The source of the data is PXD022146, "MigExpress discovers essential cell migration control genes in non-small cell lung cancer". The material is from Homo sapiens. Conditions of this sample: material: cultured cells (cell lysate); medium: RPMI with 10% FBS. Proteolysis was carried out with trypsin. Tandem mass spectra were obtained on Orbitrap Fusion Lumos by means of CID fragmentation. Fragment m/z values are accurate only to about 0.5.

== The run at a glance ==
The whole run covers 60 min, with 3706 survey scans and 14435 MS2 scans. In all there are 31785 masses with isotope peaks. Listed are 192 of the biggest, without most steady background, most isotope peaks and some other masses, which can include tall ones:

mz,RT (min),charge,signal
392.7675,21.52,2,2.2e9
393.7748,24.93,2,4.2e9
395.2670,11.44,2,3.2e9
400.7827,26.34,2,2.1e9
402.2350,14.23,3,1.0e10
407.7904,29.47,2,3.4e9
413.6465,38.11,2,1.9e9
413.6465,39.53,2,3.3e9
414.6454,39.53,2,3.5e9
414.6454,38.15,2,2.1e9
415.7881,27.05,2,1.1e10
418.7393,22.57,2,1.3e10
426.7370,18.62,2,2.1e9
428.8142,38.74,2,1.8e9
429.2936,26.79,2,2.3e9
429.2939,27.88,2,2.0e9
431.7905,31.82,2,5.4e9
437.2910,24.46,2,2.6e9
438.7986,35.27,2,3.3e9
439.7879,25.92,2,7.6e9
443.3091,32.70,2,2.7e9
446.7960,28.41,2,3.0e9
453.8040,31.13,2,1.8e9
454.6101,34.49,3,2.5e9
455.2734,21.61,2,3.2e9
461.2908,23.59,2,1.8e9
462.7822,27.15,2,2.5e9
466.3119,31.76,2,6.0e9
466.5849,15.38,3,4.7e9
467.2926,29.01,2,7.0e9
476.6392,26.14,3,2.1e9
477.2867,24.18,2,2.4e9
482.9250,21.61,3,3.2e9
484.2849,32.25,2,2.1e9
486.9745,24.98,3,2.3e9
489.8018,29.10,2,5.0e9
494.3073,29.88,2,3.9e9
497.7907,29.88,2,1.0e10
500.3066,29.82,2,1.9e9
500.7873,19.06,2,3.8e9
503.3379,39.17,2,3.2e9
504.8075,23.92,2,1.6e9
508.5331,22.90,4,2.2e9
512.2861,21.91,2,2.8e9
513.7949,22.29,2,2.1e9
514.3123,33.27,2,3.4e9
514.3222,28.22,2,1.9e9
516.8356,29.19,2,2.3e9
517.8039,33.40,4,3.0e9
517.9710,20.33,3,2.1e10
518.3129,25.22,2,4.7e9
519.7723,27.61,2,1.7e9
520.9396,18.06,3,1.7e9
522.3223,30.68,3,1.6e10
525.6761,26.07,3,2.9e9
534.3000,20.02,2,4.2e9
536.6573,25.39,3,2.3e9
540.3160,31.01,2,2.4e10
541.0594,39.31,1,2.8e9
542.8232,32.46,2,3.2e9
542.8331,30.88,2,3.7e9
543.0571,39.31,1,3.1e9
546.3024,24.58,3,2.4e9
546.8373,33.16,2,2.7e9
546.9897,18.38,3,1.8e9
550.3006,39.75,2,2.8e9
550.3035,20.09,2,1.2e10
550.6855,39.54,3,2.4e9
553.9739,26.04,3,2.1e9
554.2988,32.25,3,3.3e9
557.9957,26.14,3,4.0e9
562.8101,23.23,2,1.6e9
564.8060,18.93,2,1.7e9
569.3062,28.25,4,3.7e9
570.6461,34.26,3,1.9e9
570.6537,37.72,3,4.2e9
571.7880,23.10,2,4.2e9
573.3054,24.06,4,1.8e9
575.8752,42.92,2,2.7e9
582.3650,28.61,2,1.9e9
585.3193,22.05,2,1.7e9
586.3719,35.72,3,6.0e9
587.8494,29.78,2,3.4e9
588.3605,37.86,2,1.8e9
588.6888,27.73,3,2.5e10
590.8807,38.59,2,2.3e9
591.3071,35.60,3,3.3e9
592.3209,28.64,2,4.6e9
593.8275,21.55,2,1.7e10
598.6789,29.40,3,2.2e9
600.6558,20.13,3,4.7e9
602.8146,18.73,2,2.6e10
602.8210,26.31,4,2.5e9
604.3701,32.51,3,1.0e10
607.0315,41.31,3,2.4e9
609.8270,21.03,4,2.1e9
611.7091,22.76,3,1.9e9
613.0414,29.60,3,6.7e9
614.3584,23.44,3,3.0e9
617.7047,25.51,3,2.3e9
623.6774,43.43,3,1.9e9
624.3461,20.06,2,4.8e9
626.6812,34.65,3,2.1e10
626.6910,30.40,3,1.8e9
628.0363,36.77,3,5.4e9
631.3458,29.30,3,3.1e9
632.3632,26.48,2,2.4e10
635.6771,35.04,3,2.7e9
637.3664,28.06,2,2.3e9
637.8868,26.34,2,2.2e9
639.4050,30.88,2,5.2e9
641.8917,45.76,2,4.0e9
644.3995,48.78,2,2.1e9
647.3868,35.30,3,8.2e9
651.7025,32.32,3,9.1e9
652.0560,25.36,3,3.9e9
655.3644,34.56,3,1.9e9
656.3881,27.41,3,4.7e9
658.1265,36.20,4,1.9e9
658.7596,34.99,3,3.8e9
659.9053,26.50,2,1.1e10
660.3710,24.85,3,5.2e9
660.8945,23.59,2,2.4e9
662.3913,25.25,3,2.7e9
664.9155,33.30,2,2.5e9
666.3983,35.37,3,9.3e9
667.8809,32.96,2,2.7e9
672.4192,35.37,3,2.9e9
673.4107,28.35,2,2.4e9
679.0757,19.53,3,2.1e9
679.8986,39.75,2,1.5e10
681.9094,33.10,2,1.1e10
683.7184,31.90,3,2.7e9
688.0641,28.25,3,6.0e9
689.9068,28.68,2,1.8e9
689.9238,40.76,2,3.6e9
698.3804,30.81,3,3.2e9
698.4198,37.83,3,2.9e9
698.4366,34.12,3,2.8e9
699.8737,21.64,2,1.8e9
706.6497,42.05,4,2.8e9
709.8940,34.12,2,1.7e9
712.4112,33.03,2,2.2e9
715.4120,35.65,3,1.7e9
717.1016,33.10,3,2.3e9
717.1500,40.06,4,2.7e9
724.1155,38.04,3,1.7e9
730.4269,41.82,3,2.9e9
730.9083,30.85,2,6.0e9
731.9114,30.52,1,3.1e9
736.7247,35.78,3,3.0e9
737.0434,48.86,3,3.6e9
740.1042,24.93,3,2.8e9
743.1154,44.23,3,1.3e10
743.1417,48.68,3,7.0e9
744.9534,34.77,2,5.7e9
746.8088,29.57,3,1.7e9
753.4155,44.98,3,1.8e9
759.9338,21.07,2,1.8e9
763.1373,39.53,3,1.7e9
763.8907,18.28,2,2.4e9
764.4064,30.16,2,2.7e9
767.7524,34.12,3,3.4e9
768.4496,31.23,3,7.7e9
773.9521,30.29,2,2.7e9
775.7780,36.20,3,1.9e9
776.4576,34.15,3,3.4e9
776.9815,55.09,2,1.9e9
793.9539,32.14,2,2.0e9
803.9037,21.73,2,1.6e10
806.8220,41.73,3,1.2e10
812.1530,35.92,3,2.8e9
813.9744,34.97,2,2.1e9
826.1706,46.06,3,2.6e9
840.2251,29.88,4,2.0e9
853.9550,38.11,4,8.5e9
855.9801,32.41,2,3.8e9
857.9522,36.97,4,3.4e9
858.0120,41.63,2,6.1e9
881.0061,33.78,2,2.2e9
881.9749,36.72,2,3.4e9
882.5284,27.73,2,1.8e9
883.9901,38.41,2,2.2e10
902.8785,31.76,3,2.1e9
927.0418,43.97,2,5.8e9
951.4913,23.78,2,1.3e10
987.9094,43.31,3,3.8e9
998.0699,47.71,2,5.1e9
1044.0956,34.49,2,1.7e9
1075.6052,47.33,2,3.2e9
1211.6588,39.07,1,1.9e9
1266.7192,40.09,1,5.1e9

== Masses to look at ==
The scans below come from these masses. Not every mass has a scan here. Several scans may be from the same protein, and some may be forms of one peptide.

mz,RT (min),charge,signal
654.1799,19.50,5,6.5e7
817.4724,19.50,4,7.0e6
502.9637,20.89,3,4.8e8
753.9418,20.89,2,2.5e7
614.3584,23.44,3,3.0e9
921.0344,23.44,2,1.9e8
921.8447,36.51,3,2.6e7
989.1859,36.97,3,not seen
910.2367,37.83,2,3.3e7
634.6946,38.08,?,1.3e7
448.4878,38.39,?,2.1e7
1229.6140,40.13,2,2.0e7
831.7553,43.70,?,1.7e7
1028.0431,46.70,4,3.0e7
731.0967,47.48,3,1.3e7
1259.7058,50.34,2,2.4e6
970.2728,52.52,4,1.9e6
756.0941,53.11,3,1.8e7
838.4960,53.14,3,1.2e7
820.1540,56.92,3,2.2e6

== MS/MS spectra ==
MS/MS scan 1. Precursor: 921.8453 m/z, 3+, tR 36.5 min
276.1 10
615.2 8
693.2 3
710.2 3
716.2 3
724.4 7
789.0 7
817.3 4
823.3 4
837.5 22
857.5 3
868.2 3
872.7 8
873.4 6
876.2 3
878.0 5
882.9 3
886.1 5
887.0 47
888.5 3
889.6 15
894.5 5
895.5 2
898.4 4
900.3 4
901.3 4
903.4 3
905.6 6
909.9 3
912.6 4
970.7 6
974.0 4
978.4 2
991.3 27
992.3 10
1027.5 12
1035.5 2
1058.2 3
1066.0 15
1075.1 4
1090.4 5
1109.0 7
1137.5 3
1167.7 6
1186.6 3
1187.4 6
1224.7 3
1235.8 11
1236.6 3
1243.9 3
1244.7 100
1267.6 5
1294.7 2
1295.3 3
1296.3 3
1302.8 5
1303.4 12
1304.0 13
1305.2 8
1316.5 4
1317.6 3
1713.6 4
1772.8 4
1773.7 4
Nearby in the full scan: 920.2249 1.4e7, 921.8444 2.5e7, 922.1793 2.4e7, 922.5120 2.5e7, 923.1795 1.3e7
Top candidate: (+229.16)-SLGQW(+15.99)LQEEK(+229.16)VPAIYGVDTR
Confidence: very likely
Peaks accounted for:
276.1	y_2
710.2	y_6
823.3	y_7
894.5	y_8
991.3	y_9
1090.4	y_10
724.4	y_11^2+
789.0	y_12^2+
974.0	y_15^2+
1075.1	y_16^2+
1167.7	y_18^2+
615.2	b_4
817.3	b_5
1316.5	b_9
837.5	b_10^2+
1772.8	b_11
887.0	b_11^2+
1027.5	b_14^2+
1109.0	b_15^2+
1137.5	b_16^2+
1244.7	b_18^2+
1295.3	b_19^2+
693.2	y_6-NH3
1066.0	y_16-H2O^2+
878.0	b_11-H2O^2+
1235.8	b_18-H2O^2+
895.5	y_8 M+1
992.3	y_9 M+1
1317.6	b_9 M+1
1773.7	b_11 M+1

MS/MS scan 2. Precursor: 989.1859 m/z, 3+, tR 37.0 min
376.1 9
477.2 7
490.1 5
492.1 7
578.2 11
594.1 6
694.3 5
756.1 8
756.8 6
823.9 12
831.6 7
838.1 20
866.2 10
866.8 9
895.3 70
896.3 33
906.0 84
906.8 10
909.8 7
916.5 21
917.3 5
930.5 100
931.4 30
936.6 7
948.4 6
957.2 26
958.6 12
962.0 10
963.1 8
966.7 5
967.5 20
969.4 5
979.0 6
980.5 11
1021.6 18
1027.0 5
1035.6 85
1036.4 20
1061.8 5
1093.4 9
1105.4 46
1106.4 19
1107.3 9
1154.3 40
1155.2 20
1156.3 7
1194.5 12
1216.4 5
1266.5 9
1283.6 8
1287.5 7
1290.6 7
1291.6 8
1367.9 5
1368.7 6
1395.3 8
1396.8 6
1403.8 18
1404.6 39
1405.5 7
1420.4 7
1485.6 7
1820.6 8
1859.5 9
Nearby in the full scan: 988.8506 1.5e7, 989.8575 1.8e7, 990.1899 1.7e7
Top candidate: (+229.16)-GFC(+57.02)WC(+57.02)VDK(+229.16)YGQPLPGYTTK(+229.16) with an M+1 precursor
Confidence: very likely
Peaks accounted for:
376.1	y_1
477.2	y_2
578.2	y_3
895.3	y_6
1105.4	y_8
1290.6	y_10
906.0	y_12^2+
1093.4	y_15^2+
1266.5	y_17^2+
594.1	b_3
1154.3	b_7
756.1	b_8^2+
838.1	b_9^2+
866.2	b_10^2+
930.5	b_11^2+
979.0	b_12^2+
1035.6	b_13^2+
1194.5	b_16^2+
1216.4	y_9-NH3
896.3	y_6 M+1
1106.4	y_8 M+1
1155.2	b_7 M+1

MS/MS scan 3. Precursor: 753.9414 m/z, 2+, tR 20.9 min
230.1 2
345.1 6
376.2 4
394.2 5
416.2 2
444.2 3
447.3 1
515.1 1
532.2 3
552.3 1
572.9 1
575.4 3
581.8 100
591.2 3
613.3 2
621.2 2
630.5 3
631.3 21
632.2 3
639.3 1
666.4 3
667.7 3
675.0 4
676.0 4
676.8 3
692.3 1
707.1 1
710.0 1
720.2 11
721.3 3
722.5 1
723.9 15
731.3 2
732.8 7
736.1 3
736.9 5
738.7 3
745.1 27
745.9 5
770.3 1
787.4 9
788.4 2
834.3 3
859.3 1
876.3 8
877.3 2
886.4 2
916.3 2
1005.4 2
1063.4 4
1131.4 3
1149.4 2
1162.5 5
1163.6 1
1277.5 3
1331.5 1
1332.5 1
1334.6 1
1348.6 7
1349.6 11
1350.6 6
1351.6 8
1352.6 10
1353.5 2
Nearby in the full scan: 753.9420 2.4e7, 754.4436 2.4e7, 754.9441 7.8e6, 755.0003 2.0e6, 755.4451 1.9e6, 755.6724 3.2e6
Top candidate: (+229.16)-DVFERPSAK(+229.16)
Confidence: near certain
Peaks accounted for:
376.2	y_1
631.3	y_4
787.4	y_5
394.2	y_5^2+
1063.4	y_7
532.2	y_7^2+
1162.5	y_8
581.8	y_8^2+
345.1	b_1
444.2	b_2
591.2	b_3
720.2	b_4
876.3	b_5
1131.4	b_8
416.2	a_2
745.1	prec-H2O^2+
632.2	y_4 M+1
721.3	b_4 M+1
788.4	y_5 M+1
877.3	b_5 M+1
1163.6	y_8 M+1

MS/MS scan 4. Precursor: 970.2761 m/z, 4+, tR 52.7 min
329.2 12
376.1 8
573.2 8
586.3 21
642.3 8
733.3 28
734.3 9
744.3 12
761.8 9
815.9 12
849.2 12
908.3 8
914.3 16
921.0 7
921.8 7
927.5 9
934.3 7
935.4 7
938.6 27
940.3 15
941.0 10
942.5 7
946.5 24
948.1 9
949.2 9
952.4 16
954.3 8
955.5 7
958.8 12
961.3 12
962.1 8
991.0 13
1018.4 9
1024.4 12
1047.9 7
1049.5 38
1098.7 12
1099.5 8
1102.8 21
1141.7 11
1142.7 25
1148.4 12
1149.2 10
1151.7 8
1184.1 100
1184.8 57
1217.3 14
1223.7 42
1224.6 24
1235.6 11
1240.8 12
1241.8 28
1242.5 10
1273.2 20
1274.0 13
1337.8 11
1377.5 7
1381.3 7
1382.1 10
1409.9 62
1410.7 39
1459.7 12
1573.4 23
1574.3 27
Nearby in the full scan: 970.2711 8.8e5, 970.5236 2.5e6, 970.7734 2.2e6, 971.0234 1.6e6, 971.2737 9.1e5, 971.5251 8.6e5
Top candidate: (+229.16)-VPFC(+57.02)PMVGSEVYSTEIK(+229.16)K(+229.16)TEVLMENFR
Confidence: near certain
Peaks accounted for:
1047.9	y_13^2+
1098.7	y_14^2+
761.8	y_15^3+
1223.7	y_16^2+
1273.2	y_17^2+
1337.8	y_18^2+
1381.3	y_19^2+
1409.9	y_20^2+
940.3	y_20^3+
1459.7	y_21^2+
1573.4	y_23^2+
1049.5	y_23^3+
1102.8	y_24^3+
1151.7	y_25^3+
1184.1	y_26^3+
329.2	b_1
573.2	b_3
733.3	b_4
961.3	b_6
914.3	b_18^3+
991.0	b_20^3+
1148.4	b_24^3+
1235.6	b_26^3+
934.3	y_20-H2O^3+
948.1	b_15-H2O^2+ or b_19^3+
734.3	b_4 M+1
962.1	b_6 M+1

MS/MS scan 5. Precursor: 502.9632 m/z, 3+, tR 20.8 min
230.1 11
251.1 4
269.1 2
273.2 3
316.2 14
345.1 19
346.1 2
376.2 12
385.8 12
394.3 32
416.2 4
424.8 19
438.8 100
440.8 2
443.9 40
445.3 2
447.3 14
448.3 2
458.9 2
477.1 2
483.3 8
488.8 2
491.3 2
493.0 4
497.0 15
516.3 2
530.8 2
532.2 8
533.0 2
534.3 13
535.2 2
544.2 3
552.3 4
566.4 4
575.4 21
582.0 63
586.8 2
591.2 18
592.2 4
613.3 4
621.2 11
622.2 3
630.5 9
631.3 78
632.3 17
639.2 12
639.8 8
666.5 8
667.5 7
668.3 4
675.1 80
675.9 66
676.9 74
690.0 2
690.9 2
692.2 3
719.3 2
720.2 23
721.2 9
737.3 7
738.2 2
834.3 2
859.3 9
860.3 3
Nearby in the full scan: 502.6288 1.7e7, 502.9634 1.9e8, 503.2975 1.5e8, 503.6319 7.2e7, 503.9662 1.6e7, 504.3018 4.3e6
Same neutral mass as scan 3, in a different charge state and at about the same time. The peaks in common include scan 3's b_1, b_3, b_4, y_1, y_4, y_5^2+, y_7^2+ and y_8^2+.
Top candidate: (+229.16)-DVFERPSAK(+229.16)
Confidence: near certain
Peaks accounted for:
376.2	y_1
447.3	y_2
534.3	y_3
631.3	y_4
316.2	y_4^2+
394.3	y_5^2+
458.9	y_6^2+
532.2	y_7^2+
582.0	y_8^2+
345.1	b_1
591.2	b_3
720.2	b_4
438.8	b_5^2+
530.8	b_7^2+
566.4	b_8^2+
613.3	y_4-H2O
416.2	a_2
497.0	prec-H2O^3+
448.3	y_2 M+1
535.2	y_3 M+1
592.2	b_3 M+1
632.3	y_4 M+1
721.2	b_4 M+1

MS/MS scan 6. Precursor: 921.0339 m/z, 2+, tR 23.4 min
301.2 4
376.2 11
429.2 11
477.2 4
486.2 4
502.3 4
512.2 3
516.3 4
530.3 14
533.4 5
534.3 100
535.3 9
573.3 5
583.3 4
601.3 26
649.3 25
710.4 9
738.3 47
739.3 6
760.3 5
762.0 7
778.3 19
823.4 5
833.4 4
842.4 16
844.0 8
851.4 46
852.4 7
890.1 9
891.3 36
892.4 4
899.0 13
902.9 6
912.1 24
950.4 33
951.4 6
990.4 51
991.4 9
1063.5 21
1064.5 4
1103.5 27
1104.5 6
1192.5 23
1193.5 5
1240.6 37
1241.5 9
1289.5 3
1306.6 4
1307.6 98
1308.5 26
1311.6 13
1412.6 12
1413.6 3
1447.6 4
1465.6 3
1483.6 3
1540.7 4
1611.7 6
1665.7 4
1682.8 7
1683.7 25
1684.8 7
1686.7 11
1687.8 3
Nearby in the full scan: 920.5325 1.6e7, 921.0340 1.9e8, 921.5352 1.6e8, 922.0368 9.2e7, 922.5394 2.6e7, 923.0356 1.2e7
Top candidate: (+229.16)-AQTAHIVLEDGTK(+229.16)
Confidence: near certain
Peaks accounted for:
376.2	y_1
477.2	y_2
534.3	y_3
649.3	y_4
778.3	y_5
891.3	y_6
990.4	y_7
1103.5	y_8
1240.6	y_9
1311.6	y_10
1412.6	y_11
1540.7	y_12
301.2	b_1
429.2	b_2
530.3	b_3
601.3	b_4
738.3	b_5
851.4	b_6
950.4	b_7
1063.5	b_8
1192.5	b_9
1307.6	b_10
1465.6	b_12
516.3	y_3-H2O
760.3	y_5-H2O
512.2	b_3-H2O
583.3	b_4-H2O
833.4	b_6-H2O
1289.5	b_10-H2O
1447.6	b_12-H2O
502.3	a_3
573.3	a_4
710.4	a_5
823.4	a_6
912.1	prec-H2O^2+
535.3	y_3 M+1
739.3	b_5 M+1
852.4	b_6 M+1
892.4	y_6 M+1
951.4	b_7 M+1
991.4	y_7 M+1
1064.5	b_8 M+1
1104.5	y_8 M+1
1193.5	b_9 M+1
1241.5	y_9 M+1
1308.5	b_10 M+1
1413.6	y_11 M+1

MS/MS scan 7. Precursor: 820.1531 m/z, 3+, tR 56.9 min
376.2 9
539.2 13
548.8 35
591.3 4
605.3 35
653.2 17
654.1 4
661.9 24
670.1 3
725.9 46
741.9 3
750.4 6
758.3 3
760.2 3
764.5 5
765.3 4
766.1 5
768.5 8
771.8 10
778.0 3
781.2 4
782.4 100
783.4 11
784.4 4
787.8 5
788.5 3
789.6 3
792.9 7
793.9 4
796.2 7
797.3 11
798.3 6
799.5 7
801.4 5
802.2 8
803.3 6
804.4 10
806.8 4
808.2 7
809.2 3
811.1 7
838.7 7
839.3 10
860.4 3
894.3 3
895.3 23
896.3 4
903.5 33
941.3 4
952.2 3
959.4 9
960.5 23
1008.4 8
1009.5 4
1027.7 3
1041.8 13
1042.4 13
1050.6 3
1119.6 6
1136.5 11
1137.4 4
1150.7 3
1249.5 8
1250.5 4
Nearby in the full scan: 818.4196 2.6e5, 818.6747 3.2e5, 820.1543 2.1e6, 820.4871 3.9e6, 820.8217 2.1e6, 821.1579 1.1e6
Top candidate: (+229.16)-VITESTVHLIQLLENYK(+229.16)
Confidence: near certain
Peaks accounted for:
376.2	y_1
539.2	y_2
653.2	y_3
895.3	y_5
1008.4	y_6
1136.5	y_7
1249.5	y_8
750.4	y_10^2+
860.4	b_6
959.4	b_7
548.8	b_8^2+
605.3	b_9^2+
661.9	b_10^2+
725.9	b_11^2+
839.3	b_13^2+
903.5	b_14^2+
960.5	b_15^2+
1042.4	b_16^2+
782.4	b_12^2+ or y_4
654.1	y_3 M+1
896.3	y_5 M+1
1009.5	y_6 M+1
1137.4	y_7 M+1
1250.5	y_8 M+1

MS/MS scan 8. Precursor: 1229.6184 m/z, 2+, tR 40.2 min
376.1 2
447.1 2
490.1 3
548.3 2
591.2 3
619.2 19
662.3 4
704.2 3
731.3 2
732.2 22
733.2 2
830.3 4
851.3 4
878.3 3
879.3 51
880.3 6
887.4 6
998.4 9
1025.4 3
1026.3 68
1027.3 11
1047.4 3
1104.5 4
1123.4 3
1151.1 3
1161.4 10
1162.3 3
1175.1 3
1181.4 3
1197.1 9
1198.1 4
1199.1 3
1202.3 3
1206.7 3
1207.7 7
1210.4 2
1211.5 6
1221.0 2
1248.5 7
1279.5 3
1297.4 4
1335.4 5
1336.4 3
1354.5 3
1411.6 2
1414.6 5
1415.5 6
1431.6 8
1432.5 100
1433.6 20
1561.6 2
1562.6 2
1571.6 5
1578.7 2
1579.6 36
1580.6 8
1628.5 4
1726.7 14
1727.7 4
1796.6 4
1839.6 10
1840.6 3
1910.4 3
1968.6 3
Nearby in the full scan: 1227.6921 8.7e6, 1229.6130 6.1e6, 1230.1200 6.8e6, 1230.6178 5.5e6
Top candidate: (+229.16)-EMELFFPSSGGC(+57.02)GPANTAK(+229.16)
Confidence: near certain
Peaks accounted for:
376.1	y_1
447.1	y_2
548.3	y_3
662.3	y_4
733.2	y_5
830.3	y_6
887.4	y_7
1047.4	y_8
1104.5	y_9
1161.4	y_10
1248.5	y_11
1335.4	y_12
1432.5	y_13
1579.6	y_14
1726.7	y_15
1839.6	y_16
490.1	b_2
619.2	b_3
732.2	b_4
879.3	b_5
1026.3	b_6
1123.4	b_7
1210.4	b_8
1297.4	b_9
1354.5	b_10
1411.6	b_11
1571.6	b_12
1628.5	b_13
1796.6	b_15
1414.6	y_13-H2O
1415.5	y_13-NH3
1561.6	y_14-H2O
1279.5	b_9-H2O
591.2	a_3
704.2	a_4
851.3	a_5
998.4	a_6
880.3	b_5 M+1
1027.3	b_6 M+1
1162.3	y_10 M+1
1433.6	y_13 M+1
1580.6	y_14 M+1
1727.7	y_15 M+1
1840.6	y_16 M+1

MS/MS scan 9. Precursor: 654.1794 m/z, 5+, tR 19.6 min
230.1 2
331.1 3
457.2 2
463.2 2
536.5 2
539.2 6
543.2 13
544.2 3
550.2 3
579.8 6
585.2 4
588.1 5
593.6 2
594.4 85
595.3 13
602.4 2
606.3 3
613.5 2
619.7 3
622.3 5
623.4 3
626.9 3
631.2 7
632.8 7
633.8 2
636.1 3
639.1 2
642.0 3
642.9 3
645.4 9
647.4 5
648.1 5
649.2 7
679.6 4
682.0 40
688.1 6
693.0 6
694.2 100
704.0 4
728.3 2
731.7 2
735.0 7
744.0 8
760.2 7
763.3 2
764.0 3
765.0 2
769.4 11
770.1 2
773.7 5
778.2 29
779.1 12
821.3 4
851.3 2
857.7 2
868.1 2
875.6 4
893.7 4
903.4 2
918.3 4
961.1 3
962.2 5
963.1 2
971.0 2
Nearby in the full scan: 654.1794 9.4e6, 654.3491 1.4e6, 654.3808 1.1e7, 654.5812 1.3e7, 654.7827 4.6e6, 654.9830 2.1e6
Top candidate: (+229.16)-TPDGNK(+229.16)SPAPK(+229.16)PSDLRPGDVSSK(+229.16)
Confidence: near certain
Peaks accounted for:
463.2	y_2
550.2	y_3
744.0	y_12^2+
331.1	b_1
543.2	b_3
694.2	b_14^3+
594.4	y_9^2+ or b_11^3+
778.2	b_16-H2O^3+ or b_16-NH3^3+
544.2	b_3 M+1

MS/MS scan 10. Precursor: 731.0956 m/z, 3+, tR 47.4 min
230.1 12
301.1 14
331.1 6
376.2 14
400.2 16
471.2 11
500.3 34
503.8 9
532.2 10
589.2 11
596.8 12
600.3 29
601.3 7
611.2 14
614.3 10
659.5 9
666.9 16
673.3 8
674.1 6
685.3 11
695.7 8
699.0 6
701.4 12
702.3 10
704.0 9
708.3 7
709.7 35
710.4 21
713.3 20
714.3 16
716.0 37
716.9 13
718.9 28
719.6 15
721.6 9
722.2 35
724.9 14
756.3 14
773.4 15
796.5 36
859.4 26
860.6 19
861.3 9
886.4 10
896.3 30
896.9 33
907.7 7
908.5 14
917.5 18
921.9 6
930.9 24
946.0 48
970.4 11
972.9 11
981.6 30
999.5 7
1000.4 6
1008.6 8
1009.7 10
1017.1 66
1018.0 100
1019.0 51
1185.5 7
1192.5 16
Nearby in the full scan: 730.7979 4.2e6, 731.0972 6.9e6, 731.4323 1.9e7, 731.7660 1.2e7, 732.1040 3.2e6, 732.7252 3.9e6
Top candidate: (+229.16)-AVAEMQFGELLAAVRK(+229.16)
Confidence: near certain
Peaks accounted for:
376.2	y_1
773.4	y_5
886.4	y_6
999.5	y_7
500.3	y_7^2+
1185.5	y_9
666.9	y_10^2+
796.5	y_12^2+
861.3	y_13^2+
896.9	y_14^2+
946.0	y_15^2+
301.1	b_1
400.2	b_2
471.2	b_3
600.3	b_4
859.4	b_6
1192.5	b_9
596.8	b_9^2+
709.7	b_11^2+
908.5	b_15^2+
614.3	y_3-NH3
685.3	y_4-NH3
981.6	y_7-H2O
713.3	b_5-H2O
532.2	y_2 or b_8^2+
601.3	b_4 M+1

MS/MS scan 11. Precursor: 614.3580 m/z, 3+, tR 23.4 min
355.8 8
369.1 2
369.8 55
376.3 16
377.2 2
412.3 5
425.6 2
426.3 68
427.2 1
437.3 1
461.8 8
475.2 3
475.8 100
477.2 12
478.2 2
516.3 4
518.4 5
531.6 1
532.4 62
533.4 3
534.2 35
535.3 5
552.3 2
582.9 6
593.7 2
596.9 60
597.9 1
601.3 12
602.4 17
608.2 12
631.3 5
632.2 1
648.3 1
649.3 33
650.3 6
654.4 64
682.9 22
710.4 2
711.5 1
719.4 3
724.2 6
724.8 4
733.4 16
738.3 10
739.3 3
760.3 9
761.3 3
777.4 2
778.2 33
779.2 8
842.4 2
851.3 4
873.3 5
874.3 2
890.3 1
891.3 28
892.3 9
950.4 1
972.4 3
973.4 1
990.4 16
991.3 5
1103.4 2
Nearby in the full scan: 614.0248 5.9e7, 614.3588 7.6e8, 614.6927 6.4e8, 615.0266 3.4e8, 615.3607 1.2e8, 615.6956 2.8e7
The same neutral mass as scan 6, in a different charge state and at about the same time. Recurring here: that scan's y_1, y_2, y_3, y_4, y_5, y_6, y_7 and y_8.
Top candidate: (+229.16)-AQTAHIVLEDGTK(+229.16)
Confidence: near certain
Peaks accounted for:
376.3	y_1
477.2	y_2
534.2	y_3
649.3	y_4
778.2	y_5
891.3	y_6
990.4	y_7
1103.4	y_8
601.3	b_4
738.3	b_5
369.8	b_5^2+
851.3	b_6
426.3	b_6^2+
475.8	b_7^2+
532.4	b_8^2+
596.9	b_9^2+
654.4	b_10^2+
682.9	b_11^2+
733.4	b_12^2+
516.3	y_3-H2O
631.3	y_4-H2O
760.3	y_5-H2O
710.4	a_5
608.2	prec-H2O^3+
377.2	y_1 M+1
478.2	y_2 M+1
535.3	y_3 M+1
632.2	y_4-H2O M+1
650.3	y_4 M+1
739.3	b_5 M+1
779.2	y_5 M+1
892.3	y_6 M+1
991.3	y_7 M+1

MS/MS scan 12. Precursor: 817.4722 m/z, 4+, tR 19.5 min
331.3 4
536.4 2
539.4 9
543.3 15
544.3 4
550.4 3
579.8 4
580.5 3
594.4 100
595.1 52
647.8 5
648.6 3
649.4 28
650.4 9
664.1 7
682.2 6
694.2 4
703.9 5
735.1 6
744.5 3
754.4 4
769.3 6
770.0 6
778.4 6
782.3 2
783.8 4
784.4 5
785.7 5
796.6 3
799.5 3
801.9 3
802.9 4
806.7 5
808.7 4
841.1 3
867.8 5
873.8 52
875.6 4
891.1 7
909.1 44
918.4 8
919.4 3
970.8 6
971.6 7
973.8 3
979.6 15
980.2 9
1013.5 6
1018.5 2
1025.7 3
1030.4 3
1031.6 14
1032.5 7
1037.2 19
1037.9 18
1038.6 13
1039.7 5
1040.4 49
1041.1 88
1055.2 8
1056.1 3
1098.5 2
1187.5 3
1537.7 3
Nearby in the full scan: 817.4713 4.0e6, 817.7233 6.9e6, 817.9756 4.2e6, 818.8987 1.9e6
Same neutral mass as scan 9, in a different charge state and at about the same time. Shared peaks include scan 9's b_1, b_3 and y_3.
Top candidate: (+229.16)-TPDGNK(+229.16)SPAPK(+229.16)PSDLRPGDVSSK(+229.16)
Confidence: very likely
Peaks accounted for:
550.4	y_3
649.4	y_4
918.4	y_7
1055.2	y_16^2+
1098.5	y_17^2+
909.1	y_20^3+
979.6	y_22^3+
331.3	b_1
543.3	b_3
536.4	b_6^2+
579.8	b_7^2+
664.1	b_9^2+
891.1	b_11^2+
1041.1	b_14^2+
873.8	b_19^3+
1031.6	b_14-H2O^2+
594.4	y_9^2+ or b_11^3+
544.3	b_3 M+1
650.4	y_4 M+1
919.4	y_7 M+1

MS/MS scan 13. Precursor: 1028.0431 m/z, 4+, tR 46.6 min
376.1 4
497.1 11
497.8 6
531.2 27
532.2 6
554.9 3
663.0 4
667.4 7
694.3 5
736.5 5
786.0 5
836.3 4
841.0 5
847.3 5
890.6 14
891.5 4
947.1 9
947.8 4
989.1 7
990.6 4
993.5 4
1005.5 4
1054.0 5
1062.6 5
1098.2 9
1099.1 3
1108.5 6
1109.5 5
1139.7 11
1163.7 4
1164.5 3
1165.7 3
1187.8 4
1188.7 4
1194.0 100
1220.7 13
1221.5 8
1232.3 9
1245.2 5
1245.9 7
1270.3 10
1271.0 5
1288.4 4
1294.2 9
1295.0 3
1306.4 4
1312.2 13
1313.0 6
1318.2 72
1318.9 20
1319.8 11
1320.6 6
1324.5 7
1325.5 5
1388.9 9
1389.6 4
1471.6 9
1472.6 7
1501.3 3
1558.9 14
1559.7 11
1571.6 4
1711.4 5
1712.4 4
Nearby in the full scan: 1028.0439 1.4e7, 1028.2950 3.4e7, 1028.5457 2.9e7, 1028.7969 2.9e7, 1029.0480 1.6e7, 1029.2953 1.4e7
Top candidate: (+229.16)-SVDYPC(+57.02)LLRPSYVLSGSAMNVVFSEDEMK(+229.16)K(+229.16)
Confidence: near certain
Peaks accounted for:
376.1	y_1
993.5	y_4
497.1	y_4^2+
1108.5	y_5
554.9	y_5^2+
1324.5	y_7
663.0	y_7^2+
1471.6	y_8
736.5	y_8^2+
786.0	y_9^2+
1165.7	y_17^2+
1388.9	y_21^2+
1194.0	y_27^3+
531.2	b_3
694.3	b_4
667.4	b_9^2+
841.0	b_12^2+
890.6	b_13^2+
947.1	b_14^2+
990.6	b_15^2+
1062.6	b_17^2+
1098.2	b_18^2+
1163.7	b_19^2+
1220.7	b_20^2+
1270.3	b_21^2+
1501.3	b_25^2+
1558.9	b_26^2+
532.2	b_3 M+1
1109.5	y_5 M+1
1325.5	y_7 M+1
1472.6	y_8 M+1

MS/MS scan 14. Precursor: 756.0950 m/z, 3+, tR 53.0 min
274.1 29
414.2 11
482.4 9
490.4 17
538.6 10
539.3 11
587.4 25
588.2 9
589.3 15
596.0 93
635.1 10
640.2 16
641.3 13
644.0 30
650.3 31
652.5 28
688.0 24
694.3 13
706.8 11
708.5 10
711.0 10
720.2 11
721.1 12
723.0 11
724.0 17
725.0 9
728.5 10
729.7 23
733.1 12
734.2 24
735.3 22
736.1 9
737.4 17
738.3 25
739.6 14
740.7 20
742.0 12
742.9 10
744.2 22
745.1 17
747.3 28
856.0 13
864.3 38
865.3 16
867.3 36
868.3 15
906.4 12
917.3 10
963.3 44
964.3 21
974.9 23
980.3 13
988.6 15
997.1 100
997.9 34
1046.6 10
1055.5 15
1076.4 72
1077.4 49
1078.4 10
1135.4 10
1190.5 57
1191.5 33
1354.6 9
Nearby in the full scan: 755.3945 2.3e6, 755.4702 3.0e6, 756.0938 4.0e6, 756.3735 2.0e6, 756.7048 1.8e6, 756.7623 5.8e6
Top candidate: (+229.16)-LFVC(+57.02)DVLPLIINNHDVR
Confidence: near certain
Peaks accounted for:
274.1	y_2
640.2	y_5
867.3	y_7
980.3	y_8
1190.5	y_10
596.0	y_10^2+
652.5	y_11^2+
589.3	b_3
864.3	b_5
963.3	b_6
1076.4	b_7
997.1	b_15^2+
1046.6	b_16^2+
865.3	b_5 M+1
868.3	y_7 M+1
964.3	b_6 M+1
1077.4	b_7 M+1
1191.5	y_10 M+1

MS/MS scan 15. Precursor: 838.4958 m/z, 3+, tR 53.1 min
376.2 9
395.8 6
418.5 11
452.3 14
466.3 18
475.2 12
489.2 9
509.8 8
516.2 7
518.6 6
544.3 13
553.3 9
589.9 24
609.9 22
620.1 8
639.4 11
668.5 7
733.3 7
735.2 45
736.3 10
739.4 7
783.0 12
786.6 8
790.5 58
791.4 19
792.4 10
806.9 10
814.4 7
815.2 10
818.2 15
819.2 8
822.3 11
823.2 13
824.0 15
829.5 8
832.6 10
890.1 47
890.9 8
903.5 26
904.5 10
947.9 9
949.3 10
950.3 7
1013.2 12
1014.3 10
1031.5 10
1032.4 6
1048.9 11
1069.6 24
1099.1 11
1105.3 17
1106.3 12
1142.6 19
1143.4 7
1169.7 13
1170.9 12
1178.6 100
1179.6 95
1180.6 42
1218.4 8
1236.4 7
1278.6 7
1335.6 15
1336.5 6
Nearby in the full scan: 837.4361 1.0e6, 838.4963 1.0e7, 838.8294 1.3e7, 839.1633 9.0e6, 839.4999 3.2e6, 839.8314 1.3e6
Top candidate: (+229.16)-STAMDTLSSLVFQLGK(+229.16)K(+229.16)
Confidence: near certain
Peaks accounted for:
376.2	y_1
790.5	y_3
395.8	y_3^2+
903.5	y_4
452.3	y_4^2+
1031.5	y_5
1178.6	y_6
589.9	y_6^2+
639.4	y_7^2+
739.4	y_9^2+
783.0	y_10^2+
890.1	y_12^2+
947.9	y_13^2+
1013.2	y_14^2+
1048.9	y_15^2+
1099.1	y_16^2+
489.2	b_3
620.1	b_4
735.2	b_5
949.3	b_7
518.6	b_8^2+
1236.4	b_10
1335.6	b_11
668.5	b_11^2+
1069.6	b_16^2+
818.2	b_6-H2O
509.8	b_8-H2O^2+
553.3	b_9-H2O^2+
1218.4	b_10-H2O
609.9	b_10-H2O^2+
832.6	prec-H2O^3+
736.3	b_5 M+1
791.4	y_3 M+1
819.2	b_6-H2O M+1
904.5	y_4 M+1
950.3	b_7 M+1
1032.4	y_5 M+1
1336.5	b_11 M+1

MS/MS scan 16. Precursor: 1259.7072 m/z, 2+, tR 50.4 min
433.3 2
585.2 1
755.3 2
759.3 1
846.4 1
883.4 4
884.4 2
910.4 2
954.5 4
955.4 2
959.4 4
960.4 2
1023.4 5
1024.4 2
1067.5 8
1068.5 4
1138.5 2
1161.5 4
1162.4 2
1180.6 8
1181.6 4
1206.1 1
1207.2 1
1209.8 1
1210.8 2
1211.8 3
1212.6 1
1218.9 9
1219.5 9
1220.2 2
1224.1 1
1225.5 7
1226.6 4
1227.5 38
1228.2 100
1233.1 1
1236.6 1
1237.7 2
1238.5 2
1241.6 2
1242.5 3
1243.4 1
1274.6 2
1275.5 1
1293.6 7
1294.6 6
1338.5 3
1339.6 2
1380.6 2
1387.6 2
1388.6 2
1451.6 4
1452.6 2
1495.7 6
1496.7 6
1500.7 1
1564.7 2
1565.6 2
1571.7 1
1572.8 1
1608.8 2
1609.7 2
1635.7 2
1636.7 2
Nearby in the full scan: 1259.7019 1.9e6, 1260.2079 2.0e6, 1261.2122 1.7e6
Top candidate: (+229.16)-LQNGLQALLISDLSNM(+15.99)EGK(+229.16)
Confidence: near certain
Peaks accounted for:
910.4	y_6
1023.4	y_7
1138.5	y_8
1225.5	y_9
1338.5	y_10
1451.6	y_11
1564.7	y_12
755.3	b_5
883.4	b_6
954.5	b_7
1067.5	b_8
1180.6	b_9
1293.6	b_10
1495.7	b_12
1608.8	b_13
884.4	b_6 M+1
955.4	b_7 M+1
1068.5	b_8 M+1
1181.6	b_9 M+1
1226.6	y_9 M+1
1294.6	b_10 M+1
1339.6	y_10 M+1
1452.6	y_11 M+1
1496.7	b_12 M+1
1565.6	y_12 M+1
1609.7	b_13 M+1

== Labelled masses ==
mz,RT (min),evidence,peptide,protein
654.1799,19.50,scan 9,(+229.16)-TPDGNK(+229.16)SPAPK(+229.16)PSDLRPGDVSSK(+229.16),CALD1
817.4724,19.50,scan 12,(+229.16)-TPDGNK(+229.16)SPAPK(+229.16)PSDLRPGDVSSK(+229.16),CALD1
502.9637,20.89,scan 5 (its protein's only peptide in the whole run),(+229.16)-DVFERPSAK(+229.16),MFAP1 (rests on one peptide)
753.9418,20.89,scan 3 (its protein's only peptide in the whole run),(+229.16)-DVFERPSAK(+229.16),MFAP1 (rests on one peptide)
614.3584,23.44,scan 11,(+229.16)-AQTAHIVLEDGTK(+229.16),CPS1
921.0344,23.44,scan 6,(+229.16)-AQTAHIVLEDGTK(+229.16),CPS1
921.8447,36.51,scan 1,(+229.16)-SLGQW(+15.99)LQEEK(+229.16)VPAIYGVDTR,CPS1
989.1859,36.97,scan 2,(+229.16)-GFC(+57.02)WC(+57.02)VDK(+229.16)YGQPLPGYTTK(+229.16) with an M+1 precursor,IGFBP3
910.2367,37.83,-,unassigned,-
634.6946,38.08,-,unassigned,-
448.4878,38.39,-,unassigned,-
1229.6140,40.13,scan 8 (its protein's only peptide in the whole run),(+229.16)-EMELFFPSSGGC(+57.02)GPANTAK(+229.16),NME7 (rests on one peptide)
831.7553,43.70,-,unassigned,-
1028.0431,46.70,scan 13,(+229.16)-SVDYPC(+57.02)LLRPSYVLSGSAMNVVFSEDEMK(+229.16)K(+229.16),CPS1
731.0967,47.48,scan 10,(+229.16)-AVAEMQFGELLAAVRK(+229.16),TRIM16
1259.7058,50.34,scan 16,(+229.16)-LQNGLQALLISDLSNM(+15.99)EGK(+229.16),NRDC
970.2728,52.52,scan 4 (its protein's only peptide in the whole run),(+229.16)-VPFC(+57.02)PMVGSEVYSTEIK(+229.16)K(+229.16)TEVLMENFR,RUVBL1 (rests on one peptide)
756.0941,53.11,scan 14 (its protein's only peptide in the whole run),(+229.16)-LFVC(+57.02)DVLPLIINNHDVR,INTS10 (rests on one peptide)
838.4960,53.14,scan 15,(+229.16)-STAMDTLSSLVFQLGK(+229.16)K(+229.16),MTOR
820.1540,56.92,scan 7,(+229.16)-VITESTVHLIQLLENYK(+229.16),TRIM16 (or a close relative)

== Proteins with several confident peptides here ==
- Scans 1, 6, 11 and 13: 3 peptides of Carbamoyl-phosphate synthase [ammonia], mitochondrial (CPS1, P31327). These scans cover residues 43-55, 148-167 and 1121-1150 of its 1500 residues.
- Scans 7 and 10: 2 peptides of Tripartite motif-containing protein 16 (TRIM16, O95361). These scans cover residues 213-228 and 313-329 of its 564 residues. 1 of the peptides could also come from a close relative.